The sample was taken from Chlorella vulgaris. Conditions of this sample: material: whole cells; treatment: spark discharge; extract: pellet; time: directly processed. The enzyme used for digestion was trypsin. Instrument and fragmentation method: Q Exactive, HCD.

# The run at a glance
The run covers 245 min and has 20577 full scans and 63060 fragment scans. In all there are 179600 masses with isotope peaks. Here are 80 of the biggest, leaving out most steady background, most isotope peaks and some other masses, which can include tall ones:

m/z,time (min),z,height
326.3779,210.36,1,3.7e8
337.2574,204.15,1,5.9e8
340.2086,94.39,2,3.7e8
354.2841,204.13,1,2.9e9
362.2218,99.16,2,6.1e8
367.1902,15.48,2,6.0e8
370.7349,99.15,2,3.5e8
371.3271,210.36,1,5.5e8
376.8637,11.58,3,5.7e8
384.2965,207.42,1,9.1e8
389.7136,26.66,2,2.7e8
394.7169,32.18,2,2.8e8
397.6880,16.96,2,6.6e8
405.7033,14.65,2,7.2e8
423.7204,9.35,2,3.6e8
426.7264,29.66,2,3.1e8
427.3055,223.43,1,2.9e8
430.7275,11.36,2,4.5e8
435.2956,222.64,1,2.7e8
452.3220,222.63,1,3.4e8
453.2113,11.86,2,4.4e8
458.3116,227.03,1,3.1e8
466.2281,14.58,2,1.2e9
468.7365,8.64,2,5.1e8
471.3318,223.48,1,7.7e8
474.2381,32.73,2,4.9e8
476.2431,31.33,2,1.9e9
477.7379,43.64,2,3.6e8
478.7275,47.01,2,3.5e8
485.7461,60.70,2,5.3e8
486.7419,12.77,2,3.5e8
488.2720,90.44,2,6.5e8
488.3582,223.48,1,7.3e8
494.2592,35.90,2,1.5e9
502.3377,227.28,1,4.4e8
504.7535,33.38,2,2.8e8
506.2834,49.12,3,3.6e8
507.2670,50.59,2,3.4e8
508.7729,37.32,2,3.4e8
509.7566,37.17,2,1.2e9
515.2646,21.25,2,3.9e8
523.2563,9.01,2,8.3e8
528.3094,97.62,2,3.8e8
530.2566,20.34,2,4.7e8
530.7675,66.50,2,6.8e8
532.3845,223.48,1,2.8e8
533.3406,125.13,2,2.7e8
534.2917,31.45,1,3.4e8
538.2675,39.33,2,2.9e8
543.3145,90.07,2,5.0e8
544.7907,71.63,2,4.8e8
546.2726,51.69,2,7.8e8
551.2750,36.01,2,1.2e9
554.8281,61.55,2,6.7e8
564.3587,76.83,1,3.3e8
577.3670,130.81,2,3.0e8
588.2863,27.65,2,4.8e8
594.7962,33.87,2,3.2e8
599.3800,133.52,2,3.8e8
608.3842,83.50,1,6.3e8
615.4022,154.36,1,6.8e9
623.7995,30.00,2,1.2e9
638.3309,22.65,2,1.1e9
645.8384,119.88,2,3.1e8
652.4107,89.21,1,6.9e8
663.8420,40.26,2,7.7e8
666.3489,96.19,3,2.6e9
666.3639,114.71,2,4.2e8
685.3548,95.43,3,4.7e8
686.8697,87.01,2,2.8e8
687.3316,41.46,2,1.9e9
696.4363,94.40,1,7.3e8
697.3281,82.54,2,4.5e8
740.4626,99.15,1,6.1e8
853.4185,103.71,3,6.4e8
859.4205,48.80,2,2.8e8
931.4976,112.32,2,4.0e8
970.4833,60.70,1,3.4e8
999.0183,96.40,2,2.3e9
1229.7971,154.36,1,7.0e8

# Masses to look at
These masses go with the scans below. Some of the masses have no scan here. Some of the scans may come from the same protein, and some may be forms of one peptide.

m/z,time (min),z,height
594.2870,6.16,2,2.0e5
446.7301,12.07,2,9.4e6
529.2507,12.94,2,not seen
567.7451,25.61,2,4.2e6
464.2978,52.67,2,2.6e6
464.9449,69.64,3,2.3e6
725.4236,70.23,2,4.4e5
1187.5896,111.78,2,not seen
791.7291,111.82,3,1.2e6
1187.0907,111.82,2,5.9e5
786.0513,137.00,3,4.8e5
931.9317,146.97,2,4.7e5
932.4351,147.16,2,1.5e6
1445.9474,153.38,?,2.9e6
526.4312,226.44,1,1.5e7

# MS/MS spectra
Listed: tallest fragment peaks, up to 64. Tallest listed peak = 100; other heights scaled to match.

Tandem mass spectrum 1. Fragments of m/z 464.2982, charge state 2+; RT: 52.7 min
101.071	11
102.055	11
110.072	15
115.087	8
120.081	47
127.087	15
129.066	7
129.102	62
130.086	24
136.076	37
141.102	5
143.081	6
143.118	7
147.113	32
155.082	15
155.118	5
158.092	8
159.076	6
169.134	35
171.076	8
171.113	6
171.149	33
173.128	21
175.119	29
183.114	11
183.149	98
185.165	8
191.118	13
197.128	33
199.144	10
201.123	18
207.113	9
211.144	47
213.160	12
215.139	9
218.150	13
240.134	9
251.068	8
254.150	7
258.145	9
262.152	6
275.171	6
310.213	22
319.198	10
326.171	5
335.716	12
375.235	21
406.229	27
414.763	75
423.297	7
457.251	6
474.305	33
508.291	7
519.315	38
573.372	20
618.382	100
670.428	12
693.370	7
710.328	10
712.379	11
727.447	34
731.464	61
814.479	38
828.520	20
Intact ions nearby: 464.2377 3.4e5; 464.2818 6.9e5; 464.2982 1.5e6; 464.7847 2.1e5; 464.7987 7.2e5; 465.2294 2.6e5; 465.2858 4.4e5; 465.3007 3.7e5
Match: VPIVLSTAK (prob. 0.99)
Peak assignments:
101.071	11	unknown
102.055	11	unknown
110.072	15	unknown
115.087	8	unknown
120.081	47	unknown
127.087	15	unknown
129.066	7	unknown
129.102	62	y1-H2O
130.086	24	y1-NH3
136.076	37	unknown
141.102	5	unknown
143.081	6	unknown
143.118	7	unknown
147.113	32	y1
155.082	15	unknown
155.118	5	unknown
158.092	8	unknown
159.076	6	unknown
169.134	35	a2
171.076	8	unknown
171.113	6	unknown
171.149	33	unknown
173.128	21	unknown
175.119	29	unknown
183.114	11	unknown
183.149	98	unknown
185.165	8	unknown
191.118	13	unknown
197.128	33	b2
199.144	10	unknown
201.123	18	y2-NH3
207.113	9	unknown
211.144	47	unknown
213.160	12	unknown
215.139	9	unknown
218.150	13	y2
240.134	9	unknown
251.068	8	unknown
254.150	7	unknown
258.145	9	unknown
262.152	6	unknown
275.171	6	unknown
310.213	22	b3
319.198	10	y3
326.171	5	unknown
335.716	12	unknown
375.235	21	unknown
406.229	27	y4
414.763	75	y8(2+)
423.297	7	int PIVL
457.251	6	unknown
474.305	33	unknown
508.291	7	unknown
519.315	38	y5
573.372	20	unknown
618.382	100	y6
670.428	12	unknown
693.370	7	unknown
710.328	10	unknown
712.379	11	unknown
727.447	34	unknown
731.464	61	y7
814.479	38	unknown
828.520	20	y8

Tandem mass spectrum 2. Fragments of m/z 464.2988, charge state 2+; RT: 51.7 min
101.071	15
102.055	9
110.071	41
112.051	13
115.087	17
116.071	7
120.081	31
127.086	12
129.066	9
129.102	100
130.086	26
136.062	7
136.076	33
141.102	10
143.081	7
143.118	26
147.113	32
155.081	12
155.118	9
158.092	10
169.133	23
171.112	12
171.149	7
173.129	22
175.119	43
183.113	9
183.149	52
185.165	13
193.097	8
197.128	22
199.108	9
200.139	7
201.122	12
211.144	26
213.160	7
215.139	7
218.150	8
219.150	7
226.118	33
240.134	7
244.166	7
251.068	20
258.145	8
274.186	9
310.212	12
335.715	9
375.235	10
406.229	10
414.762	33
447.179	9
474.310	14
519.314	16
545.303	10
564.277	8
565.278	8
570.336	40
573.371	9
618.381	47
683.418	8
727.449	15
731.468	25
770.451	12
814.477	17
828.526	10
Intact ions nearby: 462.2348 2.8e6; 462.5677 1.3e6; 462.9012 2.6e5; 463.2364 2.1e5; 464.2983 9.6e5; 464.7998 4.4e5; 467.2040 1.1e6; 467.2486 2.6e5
Same precursor as scan 1. Shared peaks include that scan's y1, y2, y4, y5, y6, y7, y8 and y8(2+).
Match: VPIVLSTAK (prob. 0.99)
Peak assignments:
101.071	15	unknown
102.055	9	unknown
110.071	41	unknown
112.051	13	unknown
115.087	17	unknown
116.071	7	unknown
120.081	31	unknown
127.086	12	unknown
129.066	9	unknown
129.102	100	y1-H2O
130.086	26	y1-NH3
136.062	7	unknown
136.076	33	unknown
141.102	10	unknown
143.081	7	unknown
143.118	26	unknown
147.113	32	y1
155.081	12	unknown
155.118	9	unknown
158.092	10	unknown
169.133	23	a2
171.112	12	unknown
171.149	7	unknown
173.129	22	unknown
175.119	43	unknown
183.113	9	unknown
183.149	52	unknown
185.165	13	unknown
193.097	8	unknown
197.128	22	b2
199.108	9	unknown
200.139	7	y2-H2O
201.122	12	y2-NH3
211.144	26	unknown
213.160	7	unknown
215.139	7	unknown
218.150	8	y2
219.150	7	unknown
226.118	33	unknown
240.134	7	unknown
244.166	7	unknown
251.068	20	unknown
258.145	8	unknown
274.186	9	unknown
310.212	12	b3
335.715	9	unknown
375.235	10	unknown
406.229	10	y4
414.762	33	y8(2+)
447.179	9	unknown
474.310	14	unknown
519.314	16	y5
545.303	10	unknown
564.277	8	unknown
565.278	8	unknown
570.336	40	unknown
573.371	9	unknown
618.381	47	y6
683.418	8	unknown
727.449	15	unknown
731.468	25	y7
770.451	12	unknown
814.477	17	unknown
828.526	10	y8

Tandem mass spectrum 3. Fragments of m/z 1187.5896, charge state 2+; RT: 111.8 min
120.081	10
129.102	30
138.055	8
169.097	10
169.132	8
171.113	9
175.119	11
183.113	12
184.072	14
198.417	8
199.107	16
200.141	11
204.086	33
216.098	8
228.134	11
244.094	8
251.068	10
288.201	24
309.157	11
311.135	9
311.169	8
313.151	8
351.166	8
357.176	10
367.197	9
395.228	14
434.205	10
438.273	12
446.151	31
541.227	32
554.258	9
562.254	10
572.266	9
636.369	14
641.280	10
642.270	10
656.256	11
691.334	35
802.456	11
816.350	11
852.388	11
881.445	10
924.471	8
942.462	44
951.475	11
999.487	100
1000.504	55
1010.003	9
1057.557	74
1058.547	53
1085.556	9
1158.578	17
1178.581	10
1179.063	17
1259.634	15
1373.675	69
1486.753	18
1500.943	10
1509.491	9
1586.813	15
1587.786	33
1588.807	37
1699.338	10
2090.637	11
Match: QVTGGDDLTINTTPEATIEELR via the M+1 peak (prob. 0.90)
Peak assignments:
120.081	10	unknown
129.102	30	unknown
138.055	8	unknown
169.097	10	unknown
169.132	8	unknown
171.113	9	unknown
175.119	11	y1
183.113	12	unknown
184.072	14	unknown
198.417	8	unknown
199.107	16	unknown
200.141	11	a2
204.086	33	unknown
216.098	8	int TGG
228.134	11	b2
244.094	8	unknown
251.068	10	unknown
288.201	24	y2
309.157	11	unknown
311.135	9	unknown
311.169	8	b3-H2O
313.151	8	unknown
351.166	8	unknown
357.176	10	unknown
367.197	9	unknown
395.228	14	unknown
434.205	10	unknown
438.273	12	unknown
446.151	31	unknown
541.227	32	b6-NH3
554.258	9	unknown
562.254	10	unknown
572.266	9	unknown
636.369	14	unknown
641.280	10	unknown
642.270	10	unknown
656.256	11	b7-NH3
691.334	35	unknown
802.456	11	unknown
816.350	11	unknown
852.388	11	unknown
881.445	10	unknown
924.471	8	unknown
942.462	44	unknown
951.475	11	unknown
999.487	100	unknown
1000.504	55	b10
1010.003	9	unknown
1057.557	74	y9
1058.547	53	unknown
1085.556	9	unknown
1158.578	17	y10
1178.581	10	parent-NH3(2+)
1179.063	17	unknown
1259.634	15	y11
1373.675	69	y12
1486.753	18	y13
1500.943	10	unknown
1509.491	9	unknown
1586.813	15	unknown
1587.786	33	y14
1588.807	37	unknown
1699.338	10	unknown
2090.637	11	unknown

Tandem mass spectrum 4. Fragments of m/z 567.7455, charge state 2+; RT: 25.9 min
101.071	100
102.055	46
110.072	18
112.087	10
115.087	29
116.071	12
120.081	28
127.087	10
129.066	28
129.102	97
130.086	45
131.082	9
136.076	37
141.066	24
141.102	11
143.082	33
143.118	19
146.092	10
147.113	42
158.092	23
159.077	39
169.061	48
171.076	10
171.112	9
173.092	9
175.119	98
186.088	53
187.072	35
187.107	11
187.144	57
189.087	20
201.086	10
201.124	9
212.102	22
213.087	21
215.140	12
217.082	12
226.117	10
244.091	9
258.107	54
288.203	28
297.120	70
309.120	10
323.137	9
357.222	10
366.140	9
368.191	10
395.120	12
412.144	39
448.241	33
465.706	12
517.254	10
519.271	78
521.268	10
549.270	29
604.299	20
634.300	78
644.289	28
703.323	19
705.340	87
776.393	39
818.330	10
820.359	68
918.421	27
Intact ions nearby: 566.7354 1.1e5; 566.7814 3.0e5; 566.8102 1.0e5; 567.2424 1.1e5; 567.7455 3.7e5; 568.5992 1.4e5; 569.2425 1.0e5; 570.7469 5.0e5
Match: EGQDADAC[Carbamidomethyl]LR (prob. 0.99)
Peak assignments:
101.071	100	Q immonium
102.055	46	a1
110.072	18	unknown
112.087	10	R-NH3 immonium
115.087	29	unknown
116.071	12	unknown
120.081	28	unknown
127.087	10	unknown
129.066	28	unknown
129.102	97	unknown
130.086	45	unknown
131.082	9	unknown
136.076	37	unknown
141.066	24	unknown
141.102	11	unknown
143.082	33	unknown
143.118	19	unknown
146.092	10	unknown
147.113	42	unknown
158.092	23	y1-NH3
159.077	39	a2
169.061	48	b2-H2O
171.076	10	unknown
171.112	9	unknown
173.092	9	unknown
175.119	98	y1
186.088	53	int GQ
187.072	35	b2
187.107	11	unknown
187.144	57	unknown
189.087	20	unknown
201.086	10	unknown
201.124	9	unknown
212.102	22	unknown
213.087	21	unknown
215.140	12	unknown
217.082	12	unknown
226.117	10	unknown
244.091	9	int QD
258.107	54	int ADA
288.203	28	y2
297.120	70	b3-H2O
309.120	10	unknown
323.137	9	unknown
357.222	10	unknown
366.140	9	unknown
368.191	10	unknown
395.120	12	unknown
412.144	39	b4-H2O
448.241	33	y3
465.706	12	y8-H2O(2+)
517.254	10	unknown
519.271	78	y4
521.268	10	unknown
549.270	29	unknown
604.299	20	unknown
634.300	78	y5
644.289	28	unknown
703.323	19	unknown
705.340	87	y6
776.393	39	unknown
818.330	10	unknown
820.359	68	y7
918.421	27	unknown

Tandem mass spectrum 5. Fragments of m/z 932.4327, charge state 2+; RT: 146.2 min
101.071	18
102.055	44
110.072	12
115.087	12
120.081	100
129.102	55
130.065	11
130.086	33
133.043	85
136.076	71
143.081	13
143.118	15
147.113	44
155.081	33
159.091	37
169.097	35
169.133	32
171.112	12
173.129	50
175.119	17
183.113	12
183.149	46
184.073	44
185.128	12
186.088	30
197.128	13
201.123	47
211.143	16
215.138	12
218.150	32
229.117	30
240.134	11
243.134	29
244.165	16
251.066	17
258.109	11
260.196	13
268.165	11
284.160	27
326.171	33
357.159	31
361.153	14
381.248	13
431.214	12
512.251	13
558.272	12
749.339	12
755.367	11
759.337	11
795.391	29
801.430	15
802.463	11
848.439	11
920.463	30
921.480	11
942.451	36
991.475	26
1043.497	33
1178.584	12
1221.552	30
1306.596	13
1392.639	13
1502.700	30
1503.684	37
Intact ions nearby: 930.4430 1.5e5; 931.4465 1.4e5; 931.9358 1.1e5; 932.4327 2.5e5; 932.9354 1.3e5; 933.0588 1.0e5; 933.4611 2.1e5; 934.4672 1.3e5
Match: SIC[Carbamidomethyl]PVEWLETWDEAK via the M+1 peak (prob. 0.99)
Peak assignments:
101.071	18	unknown
102.055	44	E immonium
110.072	12	unknown
115.087	12	unknown
120.081	100	unknown
129.102	55	y1-H2O
130.065	11	unknown
130.086	33	y1-NH3
133.043	85	C(cam) immonium
136.076	71	unknown
143.081	13	unknown
143.118	15	unknown
147.113	44	y1
155.081	33	unknown
159.091	37	W immonium
169.097	35	unknown
169.133	32	unknown
171.112	12	unknown
173.129	50	a2
175.119	17	unknown
183.113	12	b2-H2O
183.149	46	unknown
184.073	44	unknown
185.128	12	unknown
186.088	30	unknown
197.128	13	unknown
201.123	47	b2
211.143	16	unknown
215.138	12	unknown
218.150	32	y2
229.117	30	unknown
240.134	11	unknown
243.134	29	unknown
244.165	16	unknown
251.066	17	unknown
258.109	11	unknown
260.196	13	unknown
268.165	11	unknown
284.160	27	unknown
326.171	33	int PVE
357.159	31	int C[Carbamidomethyl]PV
361.153	14	b3
381.248	13	unknown
431.214	12	unknown
512.251	13	int PVEW
558.272	12	unknown
749.339	12	y6
755.367	11	unknown
759.337	11	unknown
795.391	29	unknown
801.430	15	unknown
802.463	11	unknown
848.439	11	unknown
920.463	30	unknown
921.480	11	unknown
942.451	36	unknown
991.475	26	y8
1043.497	33	unknown
1178.584	12	unknown
1221.552	30	unknown
1306.596	13	y10
1392.639	13	unknown
1502.700	30	y12
1503.684	37	unknown

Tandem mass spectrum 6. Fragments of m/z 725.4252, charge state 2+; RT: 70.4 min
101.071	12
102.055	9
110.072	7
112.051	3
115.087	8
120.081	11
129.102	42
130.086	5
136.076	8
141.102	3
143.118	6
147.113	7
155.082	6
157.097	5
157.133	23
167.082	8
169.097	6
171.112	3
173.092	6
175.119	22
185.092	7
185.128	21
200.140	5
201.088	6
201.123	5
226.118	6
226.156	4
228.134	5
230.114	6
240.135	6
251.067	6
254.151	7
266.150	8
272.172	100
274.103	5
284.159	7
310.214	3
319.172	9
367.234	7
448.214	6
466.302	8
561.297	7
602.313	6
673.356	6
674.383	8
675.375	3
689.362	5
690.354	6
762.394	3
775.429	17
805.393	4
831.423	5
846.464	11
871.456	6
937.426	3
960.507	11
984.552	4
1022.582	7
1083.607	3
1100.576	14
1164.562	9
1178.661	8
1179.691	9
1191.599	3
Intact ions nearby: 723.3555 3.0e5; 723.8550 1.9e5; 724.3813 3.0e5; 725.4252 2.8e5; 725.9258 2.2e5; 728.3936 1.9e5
Match: [Carbamidomethyl]-VPIVLSTAKPDPR (prob. 0.80)
Peak assignments:
101.071	12	unknown
102.055	9	unknown
110.072	7	unknown
112.051	3	unknown
115.087	8	unknown
120.081	11	unknown
129.102	42	a1
130.086	5	unknown
136.076	8	unknown
141.102	3	unknown
143.118	6	unknown
147.113	7	unknown
155.082	6	unknown
157.097	5	b1
157.133	23	unknown
167.082	8	unknown
169.097	6	unknown
171.112	3	unknown
173.092	6	unknown
175.119	22	y1
185.092	7	unknown
185.128	21	unknown
200.140	5	unknown
201.088	6	unknown
201.123	5	unknown
226.118	6	unknown
226.156	4	a2
228.134	5	unknown
230.114	6	unknown
240.135	6	unknown
251.067	6	unknown
254.151	7	b2
266.150	8	unknown
272.172	100	y2
274.103	5	unknown
284.159	7	unknown
310.214	3	int PIV
319.172	9	unknown
367.234	7	b3
448.214	6	unknown
466.302	8	b4
561.297	7	unknown
602.313	6	unknown
673.356	6	unknown
674.383	8	unknown
675.375	3	unknown
689.362	5	unknown
690.354	6	unknown
762.394	3	unknown
775.429	17	unknown
805.393	4	unknown
831.423	5	unknown
846.464	11	unknown
871.456	6	y8
937.426	3	unknown
960.507	11	unknown
984.552	4	y9
1022.582	7	unknown
1083.607	3	y10
1100.576	14	unknown
1164.562	9	unknown
1178.661	8	b11
1179.691	9	y11-NH3
1191.599	3	unknown

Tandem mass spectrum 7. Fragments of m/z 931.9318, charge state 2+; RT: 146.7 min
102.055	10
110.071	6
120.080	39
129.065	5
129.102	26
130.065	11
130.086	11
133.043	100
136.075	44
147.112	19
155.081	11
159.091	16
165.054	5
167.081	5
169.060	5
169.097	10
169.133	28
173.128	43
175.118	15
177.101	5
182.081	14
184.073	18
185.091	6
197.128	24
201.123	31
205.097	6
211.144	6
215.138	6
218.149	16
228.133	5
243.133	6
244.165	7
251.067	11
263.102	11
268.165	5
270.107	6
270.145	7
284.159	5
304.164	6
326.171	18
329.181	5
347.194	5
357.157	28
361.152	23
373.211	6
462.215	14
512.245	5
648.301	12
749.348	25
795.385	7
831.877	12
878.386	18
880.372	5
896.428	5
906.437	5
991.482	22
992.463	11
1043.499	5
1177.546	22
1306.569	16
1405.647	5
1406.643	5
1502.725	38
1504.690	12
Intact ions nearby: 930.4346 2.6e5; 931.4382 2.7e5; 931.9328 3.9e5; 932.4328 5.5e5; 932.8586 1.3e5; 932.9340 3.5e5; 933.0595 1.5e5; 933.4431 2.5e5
Match: SIC[Carbamidomethyl]PVEWLETWDEAK (prob. 0.99)
Peak assignments:
102.055	10	E immonium
110.071	6	unknown
120.080	39	unknown
129.065	5	unknown
129.102	26	y1-H2O
130.065	11	unknown
130.086	11	y1-NH3
133.043	100	C(cam) immonium
136.075	44	unknown
147.112	19	y1
155.081	11	unknown
159.091	16	W immonium
165.054	5	unknown
167.081	5	unknown
169.060	5	unknown
169.097	10	unknown
169.133	28	unknown
173.128	43	a2
175.118	15	unknown
177.101	5	unknown
182.081	14	unknown
184.073	18	unknown
185.091	6	unknown
197.128	24	unknown
201.123	31	b2
205.097	6	unknown
211.144	6	unknown
215.138	6	unknown
218.149	16	y2
228.133	5	unknown
243.133	6	unknown
244.165	7	unknown
251.067	11	unknown
263.102	11	unknown
268.165	5	unknown
270.107	6	unknown
270.145	7	unknown
284.159	5	unknown
304.164	6	unknown
326.171	18	int PVE
329.181	5	y3-H2O
347.194	5	y3
357.157	28	int C[Carbamidomethyl]PV
361.152	23	b3
373.211	6	unknown
462.215	14	y4
512.245	5	int PVEW
648.301	12	y5
749.348	25	y6
795.385	7	unknown
831.877	12	y13(2+)
878.386	18	y7
880.372	5	unknown
896.428	5	unknown
906.437	5	unknown
991.482	22	y8
992.463	11	unknown
1043.499	5	unknown
1177.546	22	y9
1306.569	16	y10
1405.647	5	y11
1406.643	5	y11 isotope
1502.725	38	y12
1504.690	12	unknown

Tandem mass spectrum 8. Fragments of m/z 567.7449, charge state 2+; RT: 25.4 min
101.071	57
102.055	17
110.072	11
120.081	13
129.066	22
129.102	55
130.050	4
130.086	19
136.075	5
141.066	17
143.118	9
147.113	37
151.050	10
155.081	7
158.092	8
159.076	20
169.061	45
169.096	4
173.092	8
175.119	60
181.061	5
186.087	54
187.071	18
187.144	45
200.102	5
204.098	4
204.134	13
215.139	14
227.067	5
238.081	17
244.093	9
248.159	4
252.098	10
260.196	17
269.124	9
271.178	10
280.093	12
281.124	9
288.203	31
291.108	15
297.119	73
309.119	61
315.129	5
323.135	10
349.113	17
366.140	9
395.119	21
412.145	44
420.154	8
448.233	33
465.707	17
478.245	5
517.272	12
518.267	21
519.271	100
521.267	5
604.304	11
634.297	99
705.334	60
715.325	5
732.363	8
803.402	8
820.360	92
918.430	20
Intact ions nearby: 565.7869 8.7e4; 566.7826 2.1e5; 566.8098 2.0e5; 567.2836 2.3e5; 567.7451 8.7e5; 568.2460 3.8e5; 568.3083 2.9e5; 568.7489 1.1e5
Same precursor as scan 4. The peaks in common include scan 4's b2, y1, y2, y3, y4, y5, y6 and y7.
Match: EGQDADAC[Carbamidomethyl]LR (prob. 0.99)
Peak assignments:
101.071	57	Q immonium
102.055	17	a1
110.072	11	unknown
120.081	13	unknown
129.066	22	unknown
129.102	55	unknown
130.050	4	unknown
130.086	19	unknown
136.075	5	unknown
141.066	17	unknown
143.118	9	unknown
147.113	37	unknown
151.050	10	unknown
155.081	7	unknown
158.092	8	y1-NH3
159.076	20	a2
169.061	45	b2-H2O
169.096	4	unknown
173.092	8	unknown
175.119	60	y1
181.061	5	unknown
186.087	54	int GQ
187.071	18	b2
187.144	45	unknown
200.102	5	unknown
204.098	4	unknown
204.134	13	unknown
215.139	14	unknown
227.067	5	unknown
238.081	17	unknown
244.093	9	int QD
248.159	4	unknown
252.098	10	unknown
260.196	17	unknown
269.124	9	unknown
271.178	10	y2-NH3
280.093	12	unknown
281.124	9	unknown
288.203	31	y2
291.108	15	unknown
297.119	73	b3-H2O
309.119	61	unknown
315.129	5	b3
323.135	10	unknown
349.113	17	unknown
366.140	9	unknown
395.119	21	unknown
412.145	44	b4-H2O
420.154	8	unknown
448.233	33	y3
465.707	17	y8-H2O(2+)
478.245	5	unknown
517.272	12	unknown
518.267	21	unknown
519.271	100	y4
521.267	5	unknown
604.304	11	unknown
634.297	99	y5
705.334	60	y6
715.325	5	unknown
732.363	8	unknown
803.402	8	unknown
820.360	92	y7
918.430	20	unknown

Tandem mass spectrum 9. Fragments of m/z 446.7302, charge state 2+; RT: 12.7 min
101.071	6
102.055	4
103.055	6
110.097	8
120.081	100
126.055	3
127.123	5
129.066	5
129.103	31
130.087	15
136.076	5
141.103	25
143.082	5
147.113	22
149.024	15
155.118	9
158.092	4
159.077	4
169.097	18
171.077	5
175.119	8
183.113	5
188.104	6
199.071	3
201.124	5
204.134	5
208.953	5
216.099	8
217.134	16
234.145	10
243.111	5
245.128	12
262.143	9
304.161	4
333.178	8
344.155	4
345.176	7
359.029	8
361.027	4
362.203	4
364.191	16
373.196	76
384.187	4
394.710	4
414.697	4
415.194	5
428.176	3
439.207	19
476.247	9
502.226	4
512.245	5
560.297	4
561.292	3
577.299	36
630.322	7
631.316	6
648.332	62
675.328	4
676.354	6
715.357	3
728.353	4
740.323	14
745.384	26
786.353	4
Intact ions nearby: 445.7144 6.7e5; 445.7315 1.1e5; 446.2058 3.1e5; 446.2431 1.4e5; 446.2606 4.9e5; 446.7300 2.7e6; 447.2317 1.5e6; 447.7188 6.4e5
Match: FPATNQSK (prob. 0.99)
Peak assignments:
101.071	6	Q immonium
102.055	4	unknown
103.055	6	unknown
110.097	8	unknown
120.081	100	F immonium
126.055	3	unknown
127.123	5	unknown
129.066	5	unknown
129.103	31	y1-H2O
130.087	15	y1-NH3
136.076	5	unknown
141.103	25	int PA-CO
143.082	5	unknown
147.113	22	y1
149.024	15	unknown
155.118	9	unknown
158.092	4	unknown
159.077	4	unknown
169.097	18	int PA
171.077	5	unknown
175.119	8	unknown
183.113	5	unknown
188.104	6	int TN-CO
199.071	3	unknown
201.124	5	unknown
204.134	5	unknown
208.953	5	unknown
216.099	8	int TN
217.134	16	a2
234.145	10	y2
243.111	5	int NQ
245.128	12	b2
262.143	9	unknown
304.161	4	unknown
333.178	8	unknown
344.155	4	int TNQ
345.176	7	y3-NH3
359.029	8	unknown
361.027	4	unknown
362.203	4	y3
364.191	16	y7-H2O(2+)
373.196	76	y7(2+)
384.187	4	int PATN
394.710	4	unknown
414.697	4	unknown
415.194	5	int ATNQ
428.176	3	unknown
439.207	19	unknown
476.247	9	y4
502.226	4	unknown
512.245	5	int PATNQ
560.297	4	unknown
561.292	3	unknown
577.299	36	y5
630.322	7	y6-H2O
631.316	6	unknown
648.332	62	y6
675.328	4	unknown
676.354	6	unknown
715.357	3	unknown
728.353	4	y7-NH3
740.323	14	unknown
745.384	26	y7
786.353	4	unknown

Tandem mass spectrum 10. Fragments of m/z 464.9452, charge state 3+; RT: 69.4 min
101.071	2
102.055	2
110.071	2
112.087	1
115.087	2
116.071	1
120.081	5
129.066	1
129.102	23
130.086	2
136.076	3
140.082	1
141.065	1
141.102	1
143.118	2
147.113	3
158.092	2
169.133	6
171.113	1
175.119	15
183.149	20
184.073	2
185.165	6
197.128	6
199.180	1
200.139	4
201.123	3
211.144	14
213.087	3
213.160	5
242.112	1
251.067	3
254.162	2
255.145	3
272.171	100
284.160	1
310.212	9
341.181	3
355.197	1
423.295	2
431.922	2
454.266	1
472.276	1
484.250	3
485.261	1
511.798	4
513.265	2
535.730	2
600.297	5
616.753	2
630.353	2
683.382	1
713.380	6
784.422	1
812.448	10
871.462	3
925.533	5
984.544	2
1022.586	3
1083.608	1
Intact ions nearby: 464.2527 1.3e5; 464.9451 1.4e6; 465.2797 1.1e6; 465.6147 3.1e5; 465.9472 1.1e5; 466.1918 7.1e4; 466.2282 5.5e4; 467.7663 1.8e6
Against scan 2, the neutral mass is about 465.23 Da heavier. Shared peaks include that scan's b2 and b3. Moved by the same mass: that scan's y2 to 683.382 (y6 here), y4 to 871.462 (y8 here), y5 to 984.544 (y9 here), y6 to 1083.608 (y10 here).
Match: VPIVLSTAKPDPR (prob. 0.99)
Peak assignments:
101.071	2	unknown
102.055	2	unknown
110.071	2	unknown
112.087	1	R-NH3 immonium
115.087	2	unknown
116.071	1	unknown
120.081	5	unknown
129.066	1	unknown
129.102	23	unknown
130.086	2	unknown
136.076	3	unknown
140.082	1	unknown
141.065	1	unknown
141.102	1	unknown
143.118	2	unknown
147.113	3	unknown
158.092	2	y1-NH3
169.133	6	a2
171.113	1	unknown
175.119	15	y1
183.149	20	int PI-CO
184.073	2	unknown
185.165	6	int IV-CO
197.128	6	b2
199.180	1	unknown
200.139	4	int AK
201.123	3	int LS
211.144	14	int PI
213.087	3	int PD
213.160	5	int IV
242.112	1	unknown
251.067	3	unknown
254.162	2	y2-H2O
255.145	3	y2-NH3
272.171	100	y2
284.160	1	unknown
310.212	9	b3
341.181	3	int KPD
355.197	1	unknown
423.295	2	int PIVL
431.922	2	y12(3+)
454.266	1	unknown
472.276	1	unknown
484.250	3	y4
485.261	1	unknown
511.798	4	unknown
513.265	2	unknown
535.730	2	unknown
600.297	5	unknown
616.753	2	unknown
630.353	2	unknown
683.382	1	y6
713.380	6	unknown
784.422	1	y7
812.448	10	unknown
871.462	3	y8
925.533	5	unknown
984.544	2	y9
1022.586	3	unknown
1083.608	1	y10

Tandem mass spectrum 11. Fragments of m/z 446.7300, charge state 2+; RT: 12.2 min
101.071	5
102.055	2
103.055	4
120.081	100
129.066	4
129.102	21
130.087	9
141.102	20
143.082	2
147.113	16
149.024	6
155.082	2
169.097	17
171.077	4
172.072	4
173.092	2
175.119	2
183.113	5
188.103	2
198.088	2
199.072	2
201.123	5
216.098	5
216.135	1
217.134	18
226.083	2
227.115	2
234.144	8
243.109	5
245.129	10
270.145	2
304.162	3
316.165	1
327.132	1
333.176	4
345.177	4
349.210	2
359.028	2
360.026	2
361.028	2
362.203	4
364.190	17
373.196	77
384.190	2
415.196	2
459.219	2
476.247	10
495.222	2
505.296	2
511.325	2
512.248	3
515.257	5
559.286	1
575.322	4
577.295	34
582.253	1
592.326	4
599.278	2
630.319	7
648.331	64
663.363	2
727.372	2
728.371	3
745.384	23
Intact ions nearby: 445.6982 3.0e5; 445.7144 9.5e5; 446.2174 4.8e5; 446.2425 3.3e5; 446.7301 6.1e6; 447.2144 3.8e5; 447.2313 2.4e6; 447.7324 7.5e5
The same precursor as scan 9. Shared peaks include that scan's y1, y2, y3, y4, y5, y6, y7 and y7(2+).
Match: FPATNQSK (prob. 0.99)
Peak assignments:
101.071	5	Q immonium
102.055	2	unknown
103.055	4	unknown
120.081	100	F immonium
129.066	4	unknown
129.102	21	y1-H2O
130.087	9	y1-NH3
141.102	20	int PA-CO
143.082	2	unknown
147.113	16	y1
149.024	6	unknown
155.082	2	int AT-H2O
169.097	17	int PA
171.077	4	unknown
172.072	4	unknown
173.092	2	int AT
175.119	2	unknown
183.113	5	unknown
188.103	2	int TN-CO
198.088	2	int TN-H2O
199.072	2	unknown
201.123	5	unknown
216.098	5	int TN
216.135	1	y2-H2O
217.134	18	a2
226.083	2	unknown
227.115	2	b2-H2O
234.144	8	y2
243.109	5	int NQ
245.129	10	b2
270.145	2	int PAT
304.162	3	unknown
316.165	1	b3
327.132	1	unknown
333.176	4	unknown
345.177	4	y3-NH3
349.210	2	unknown
359.028	2	unknown
360.026	2	unknown
361.028	2	unknown
362.203	4	y3
364.190	17	y7-H2O(2+)
373.196	77	y7(2+)
384.190	2	int PATN
415.196	2	int ATNQ
459.219	2	y4-NH3
476.247	10	y4
495.222	2	unknown
505.296	2	unknown
511.325	2	unknown
512.248	3	int PATNQ
515.257	5	unknown
559.286	1	y5-H2O
575.322	4	unknown
577.295	34	y5
582.253	1	unknown
592.326	4	unknown
599.278	2	int PATNQS
630.319	7	y6-H2O
648.331	64	y6
663.363	2	unknown
727.372	2	y7-H2O
728.371	3	unknown
745.384	23	y7

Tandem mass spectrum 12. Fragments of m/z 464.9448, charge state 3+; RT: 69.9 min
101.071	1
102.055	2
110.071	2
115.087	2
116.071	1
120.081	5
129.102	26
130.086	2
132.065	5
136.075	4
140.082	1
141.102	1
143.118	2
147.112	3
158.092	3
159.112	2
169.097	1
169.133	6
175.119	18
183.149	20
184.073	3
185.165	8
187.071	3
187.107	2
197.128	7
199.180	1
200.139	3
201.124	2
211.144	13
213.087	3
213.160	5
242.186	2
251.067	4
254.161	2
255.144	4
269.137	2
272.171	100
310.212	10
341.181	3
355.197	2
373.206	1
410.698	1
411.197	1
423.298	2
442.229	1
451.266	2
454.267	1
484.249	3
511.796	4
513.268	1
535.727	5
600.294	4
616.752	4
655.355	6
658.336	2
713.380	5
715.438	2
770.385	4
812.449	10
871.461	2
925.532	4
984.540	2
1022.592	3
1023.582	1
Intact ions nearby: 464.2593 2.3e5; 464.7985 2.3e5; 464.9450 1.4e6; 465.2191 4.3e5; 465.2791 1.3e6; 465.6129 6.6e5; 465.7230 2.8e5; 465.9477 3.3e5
The same precursor as scan 10. The peaks in common include scan 10's b2, b3, y1, y2, y4, y8 and y9.
Match: VPIVLSTAKPDPR (prob. 0.99)
Peak assignments:
101.071	1	unknown
102.055	2	unknown
110.071	2	unknown
115.087	2	unknown
116.071	1	unknown
120.081	5	unknown
129.102	26	unknown
130.086	2	unknown
132.065	5	unknown
136.075	4	unknown
140.082	1	unknown
141.102	1	unknown
143.118	2	unknown
147.112	3	unknown
158.092	3	y1-NH3
159.112	2	unknown
169.097	1	unknown
169.133	6	a2
175.119	18	y1
183.149	20	int PI-CO
184.073	3	unknown
185.165	8	int IV-CO
187.071	3	unknown
187.107	2	unknown
197.128	7	b2
199.180	1	unknown
200.139	3	int AK
201.124	2	int LS
211.144	13	int PI
213.087	3	int PD
213.160	5	int IV
242.186	2	unknown
251.067	4	unknown
254.161	2	y2-H2O
255.144	4	y2-NH3
269.137	2	unknown
272.171	100	y2
310.212	10	b3
341.181	3	int KPD
355.197	2	unknown
373.206	1	int LSTA
410.698	1	unknown
411.197	1	unknown
423.298	2	int PIVL
442.229	1	unknown
451.266	2	unknown
454.267	1	unknown
484.249	3	y4
511.796	4	unknown
513.268	1	unknown
535.727	5	unknown
600.294	4	unknown
616.752	4	unknown
655.355	6	unknown
658.336	2	unknown
713.380	5	unknown
715.438	2	unknown
770.385	4	unknown
812.449	10	unknown
871.461	2	y8
925.532	4	unknown
984.540	2	y9
1022.592	3	unknown
1023.582	1	unknown

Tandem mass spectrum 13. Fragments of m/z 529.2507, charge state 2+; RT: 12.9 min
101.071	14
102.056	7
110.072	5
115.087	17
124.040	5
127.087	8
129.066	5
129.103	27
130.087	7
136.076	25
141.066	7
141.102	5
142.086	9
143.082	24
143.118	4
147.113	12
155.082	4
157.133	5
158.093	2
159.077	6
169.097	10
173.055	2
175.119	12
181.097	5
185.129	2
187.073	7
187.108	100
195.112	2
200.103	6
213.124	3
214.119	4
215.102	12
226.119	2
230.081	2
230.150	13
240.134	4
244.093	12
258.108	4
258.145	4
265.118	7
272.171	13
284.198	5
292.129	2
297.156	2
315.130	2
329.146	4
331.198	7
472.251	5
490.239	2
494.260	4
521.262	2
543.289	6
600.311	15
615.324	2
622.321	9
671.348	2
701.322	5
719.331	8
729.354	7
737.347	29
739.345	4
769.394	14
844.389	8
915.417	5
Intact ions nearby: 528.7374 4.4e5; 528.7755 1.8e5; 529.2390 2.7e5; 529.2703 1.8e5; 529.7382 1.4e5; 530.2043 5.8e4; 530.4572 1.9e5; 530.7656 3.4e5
Match: AAADEGAAEPR (prob. 0.99)
Peak assignments:
101.071	14	unknown
102.056	7	E immonium
110.072	5	unknown
115.087	17	a2
124.040	5	unknown
127.087	8	unknown
129.066	5	unknown
129.103	27	unknown
130.087	7	unknown
136.076	25	unknown
141.066	7	unknown
141.102	5	unknown
142.086	9	unknown
143.082	24	b2
143.118	4	unknown
147.113	12	unknown
155.082	4	unknown
157.133	5	unknown
158.093	2	y1-NH3
159.077	6	unknown
169.097	10	unknown
173.055	2	unknown
175.119	12	y1
181.097	5	unknown
185.129	2	unknown
187.073	7	unknown
187.108	100	unknown
195.112	2	unknown
200.103	6	int GAA
213.124	3	unknown
214.119	4	b3
215.102	12	unknown
226.119	2	unknown
230.081	2	unknown
230.150	13	unknown
240.134	4	unknown
244.093	12	unknown
258.108	4	int AAD
258.145	4	unknown
265.118	7	unknown
272.171	13	y2
284.198	5	unknown
292.129	2	unknown
297.156	2	unknown
315.130	2	unknown
329.146	4	b4
331.198	7	unknown
472.251	5	y4
490.239	2	unknown
494.260	4	unknown
521.262	2	unknown
543.289	6	y5
600.311	15	y6
615.324	2	unknown
622.321	9	unknown
671.348	2	unknown
701.322	5	unknown
719.331	8	unknown
729.354	7	y7
737.347	29	unknown
739.345	4	unknown
769.394	14	unknown
844.389	8	y8
915.417	5	y9

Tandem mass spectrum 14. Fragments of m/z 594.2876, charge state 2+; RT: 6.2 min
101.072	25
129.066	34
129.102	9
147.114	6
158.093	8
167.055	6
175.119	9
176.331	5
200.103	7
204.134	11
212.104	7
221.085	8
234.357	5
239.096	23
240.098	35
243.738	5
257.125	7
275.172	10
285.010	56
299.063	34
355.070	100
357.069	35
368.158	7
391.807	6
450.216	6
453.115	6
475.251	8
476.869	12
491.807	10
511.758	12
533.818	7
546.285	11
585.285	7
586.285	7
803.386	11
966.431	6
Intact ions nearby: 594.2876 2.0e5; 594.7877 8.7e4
Match: QQQEQAEAAGK (prob. 0.98)
Peak assignments:
101.072	25	a1
129.066	34	unknown
129.102	9	y1-H2O
147.114	6	y1
158.093	8	unknown
167.055	6	unknown
175.119	9	unknown
176.331	5	unknown
200.103	7	int AAG
204.134	11	y2
212.104	7	unknown
221.085	8	unknown
234.357	5	unknown
239.096	23	unknown
240.098	35	b2-NH3
243.738	5	unknown
257.125	7	b2
275.172	10	y3
285.010	56	unknown
299.063	34	unknown
355.070	100	unknown
357.069	35	unknown
368.158	7	b3-NH3
391.807	6	unknown
450.216	6	unknown
453.115	6	unknown
475.251	8	y5
476.869	12	unknown
491.807	10	unknown
511.758	12	unknown
533.818	7	unknown
546.285	11	y6
585.285	7	parent-H2O(2+)
586.285	7	unknown
803.386	11	y8
966.431	6	b9-H2O

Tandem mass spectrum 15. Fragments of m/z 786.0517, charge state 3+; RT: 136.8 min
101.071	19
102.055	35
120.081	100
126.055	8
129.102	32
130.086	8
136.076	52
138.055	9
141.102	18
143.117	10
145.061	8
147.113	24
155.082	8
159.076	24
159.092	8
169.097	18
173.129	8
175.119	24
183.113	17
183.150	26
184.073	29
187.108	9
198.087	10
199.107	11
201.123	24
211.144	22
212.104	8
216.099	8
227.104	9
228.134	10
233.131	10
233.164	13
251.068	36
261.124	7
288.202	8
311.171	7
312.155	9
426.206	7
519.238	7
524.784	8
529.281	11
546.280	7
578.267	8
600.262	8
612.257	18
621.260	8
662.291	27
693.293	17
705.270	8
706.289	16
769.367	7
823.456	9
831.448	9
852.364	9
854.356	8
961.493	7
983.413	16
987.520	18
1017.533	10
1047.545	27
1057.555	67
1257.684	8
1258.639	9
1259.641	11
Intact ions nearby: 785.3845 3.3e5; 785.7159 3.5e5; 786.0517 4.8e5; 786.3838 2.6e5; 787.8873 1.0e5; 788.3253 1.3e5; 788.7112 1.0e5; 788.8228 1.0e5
Match: [Gln->pyro-Glu]-QVTGGDDLTINTTPEATIEELR (prob. 0.90)
Peak assignments:
101.071	19	Q immonium
102.055	35	E immonium
120.081	100	unknown
126.055	8	unknown
129.102	32	unknown
130.086	8	unknown
136.076	52	unknown
138.055	9	unknown
141.102	18	unknown
143.117	10	unknown
145.061	8	unknown
147.113	24	unknown
155.082	8	unknown
159.076	24	unknown
159.092	8	unknown
169.097	18	unknown
173.129	8	unknown
175.119	24	y1
183.113	17	a2
183.150	26	unknown
184.073	29	unknown
187.108	9	unknown
198.087	10	unknown
199.107	11	unknown
201.123	24	unknown
211.144	22	unknown
212.104	8	unknown
216.099	8	unknown
227.104	9	unknown
228.134	10	unknown
233.131	10	unknown
233.164	13	unknown
251.068	36	unknown
261.124	7	unknown
288.202	8	y2
311.171	7	unknown
312.155	9	b3
426.206	7	b5
519.238	7	unknown
524.784	8	unknown
529.281	11	y9(2+)
546.280	7	y4
578.267	8	unknown
600.262	8	unknown
612.257	18	unknown
621.260	8	unknown
662.291	27	unknown
693.293	17	unknown
705.270	8	unknown
706.289	16	unknown
769.367	7	unknown
823.456	9	unknown
831.448	9	y7
852.364	9	b9-H2O
854.356	8	unknown
961.493	7	unknown
983.413	16	unknown
987.520	18	unknown
1017.533	10	unknown
1047.545	27	unknown
1057.555	67	y9
1257.684	8	unknown
1258.639	9	unknown
1259.641	11	y11

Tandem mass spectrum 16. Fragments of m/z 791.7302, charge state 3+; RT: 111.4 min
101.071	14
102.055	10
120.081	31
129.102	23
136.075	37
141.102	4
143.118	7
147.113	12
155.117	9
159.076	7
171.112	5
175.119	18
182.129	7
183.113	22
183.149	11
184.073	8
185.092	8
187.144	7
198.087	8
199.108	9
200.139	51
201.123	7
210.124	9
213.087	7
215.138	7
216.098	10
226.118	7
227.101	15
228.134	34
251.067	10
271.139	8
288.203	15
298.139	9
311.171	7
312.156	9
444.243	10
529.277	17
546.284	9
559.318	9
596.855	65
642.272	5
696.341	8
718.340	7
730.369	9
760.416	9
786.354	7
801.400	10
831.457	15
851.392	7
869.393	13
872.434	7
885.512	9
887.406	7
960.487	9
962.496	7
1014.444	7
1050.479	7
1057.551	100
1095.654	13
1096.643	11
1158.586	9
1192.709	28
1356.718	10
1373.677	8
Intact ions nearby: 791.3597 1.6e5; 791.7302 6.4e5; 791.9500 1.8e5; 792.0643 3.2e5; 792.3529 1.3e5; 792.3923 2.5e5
Relative to scan 15, the neutral mass is about 17.04 Da heavier. Shared peaks include that scan's y1, y2, y4, y7, y9 and y9(2+).
Match: QVTGGDDLTINTTPEATIEELR (prob. 0.99)
Peak assignments:
101.071	14	a1
102.055	10	E immonium
120.081	31	unknown
129.102	23	unknown
136.075	37	unknown
141.102	4	unknown
143.118	7	unknown
147.113	12	unknown
155.117	9	unknown
159.076	7	int TG
171.112	5	int TP-CO
175.119	18	y1
182.129	7	unknown
183.113	22	int VT-H2O
183.149	11	unknown
184.073	8	unknown
185.092	8	unknown
187.144	7	int LT-CO
198.087	8	int NT-H2O
199.108	9	int TP
200.139	51	a2
201.123	7	int VT
210.124	9	b2-H2O
213.087	7	unknown
215.138	7	int LT
216.098	10	int NT
226.118	7	unknown
227.101	15	int PE
228.134	34	b2
251.067	10	unknown
271.139	8	unknown
288.203	15	y2
298.139	9	int PEA
311.171	7	b3-H2O
312.156	9	b3-NH3
444.243	10	unknown
529.277	17	y9(2+)
546.284	9	y4
559.318	9	unknown
596.855	65	unknown
642.272	5	unknown
696.341	8	unknown
718.340	7	unknown
730.369	9	unknown
760.416	9	y6
786.354	7	b8
801.400	10	unknown
831.457	15	y7
851.392	7	unknown
869.393	13	b9-H2O
872.434	7	unknown
885.512	9	unknown
887.406	7	b9
960.487	9	y8
962.496	7	unknown
1014.444	7	unknown
1050.479	7	unknown
1057.551	100	y9
1095.654	13	unknown
1096.643	11	unknown
1158.586	9	y10
1192.709	28	unknown
1356.718	10	unknown
1373.677	8	y12

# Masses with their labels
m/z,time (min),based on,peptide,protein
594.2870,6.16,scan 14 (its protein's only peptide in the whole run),QQQEQAEAAGK,Uncharacterized protein (A0A9D4YVG5) (rests on one peptide)
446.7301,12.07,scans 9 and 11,FPATNQSK,Uncharacterized protein (A0A9D4TNZ0)
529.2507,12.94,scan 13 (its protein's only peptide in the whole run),AAADEGAAEPR,Uncharacterized protein (A0A9D4TMS8) (rests on one peptide)
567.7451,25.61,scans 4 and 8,EGQDADAC[Carbamidomethyl]LR,Uncharacterized protein (A0A9D4TNZ0)
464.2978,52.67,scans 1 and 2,VPIVLSTAK,Uncharacterized protein (A0A9D4TNZ0)
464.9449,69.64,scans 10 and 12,VPIVLSTAKPDPR,Uncharacterized protein (A0A9D4TNZ0)
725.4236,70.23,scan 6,[Carbamidomethyl]-VPIVLSTAKPDPR (uncertain),"Uncharacterized protein (A0A9D4TNZ0), if the peptide is right"
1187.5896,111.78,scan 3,QVTGGDDLTINTTPEATIEELR via the M+1 peak,Ubiquilin (A0A9D4YZ68)
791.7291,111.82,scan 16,QVTGGDDLTINTTPEATIEELR,Ubiquilin (A0A9D4YZ68)
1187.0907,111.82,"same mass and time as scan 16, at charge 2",QVTGGDDLTINTTPEATIEELR,Ubiquilin (A0A9D4YZ68)
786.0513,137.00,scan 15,[Gln->pyro-Glu]-QVTGGDDLTINTTPEATIEELR,Ubiquilin (A0A9D4YZ68)
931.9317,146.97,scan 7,SIC[Carbamidomethyl]PVEWLETWDEAK,Uncharacterized protein (A0A9D4TNZ0)
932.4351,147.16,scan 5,SIC[Carbamidomethyl]PVEWLETWDEAK via the M+1 peak,Uncharacterized protein (A0A9D4TNZ0)
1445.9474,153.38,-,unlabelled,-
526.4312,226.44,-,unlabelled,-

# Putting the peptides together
- Scans 1, 2, 4, 5, 7, 8, 9, 10, 11 and 12: 5 peptides of Uncharacterized protein (D9Q98_009174, A0A9D4TNZ0). These scans cover residues 38-58, 74-83 and 90-104 of its 113 residues. Scan 6 may belong here too.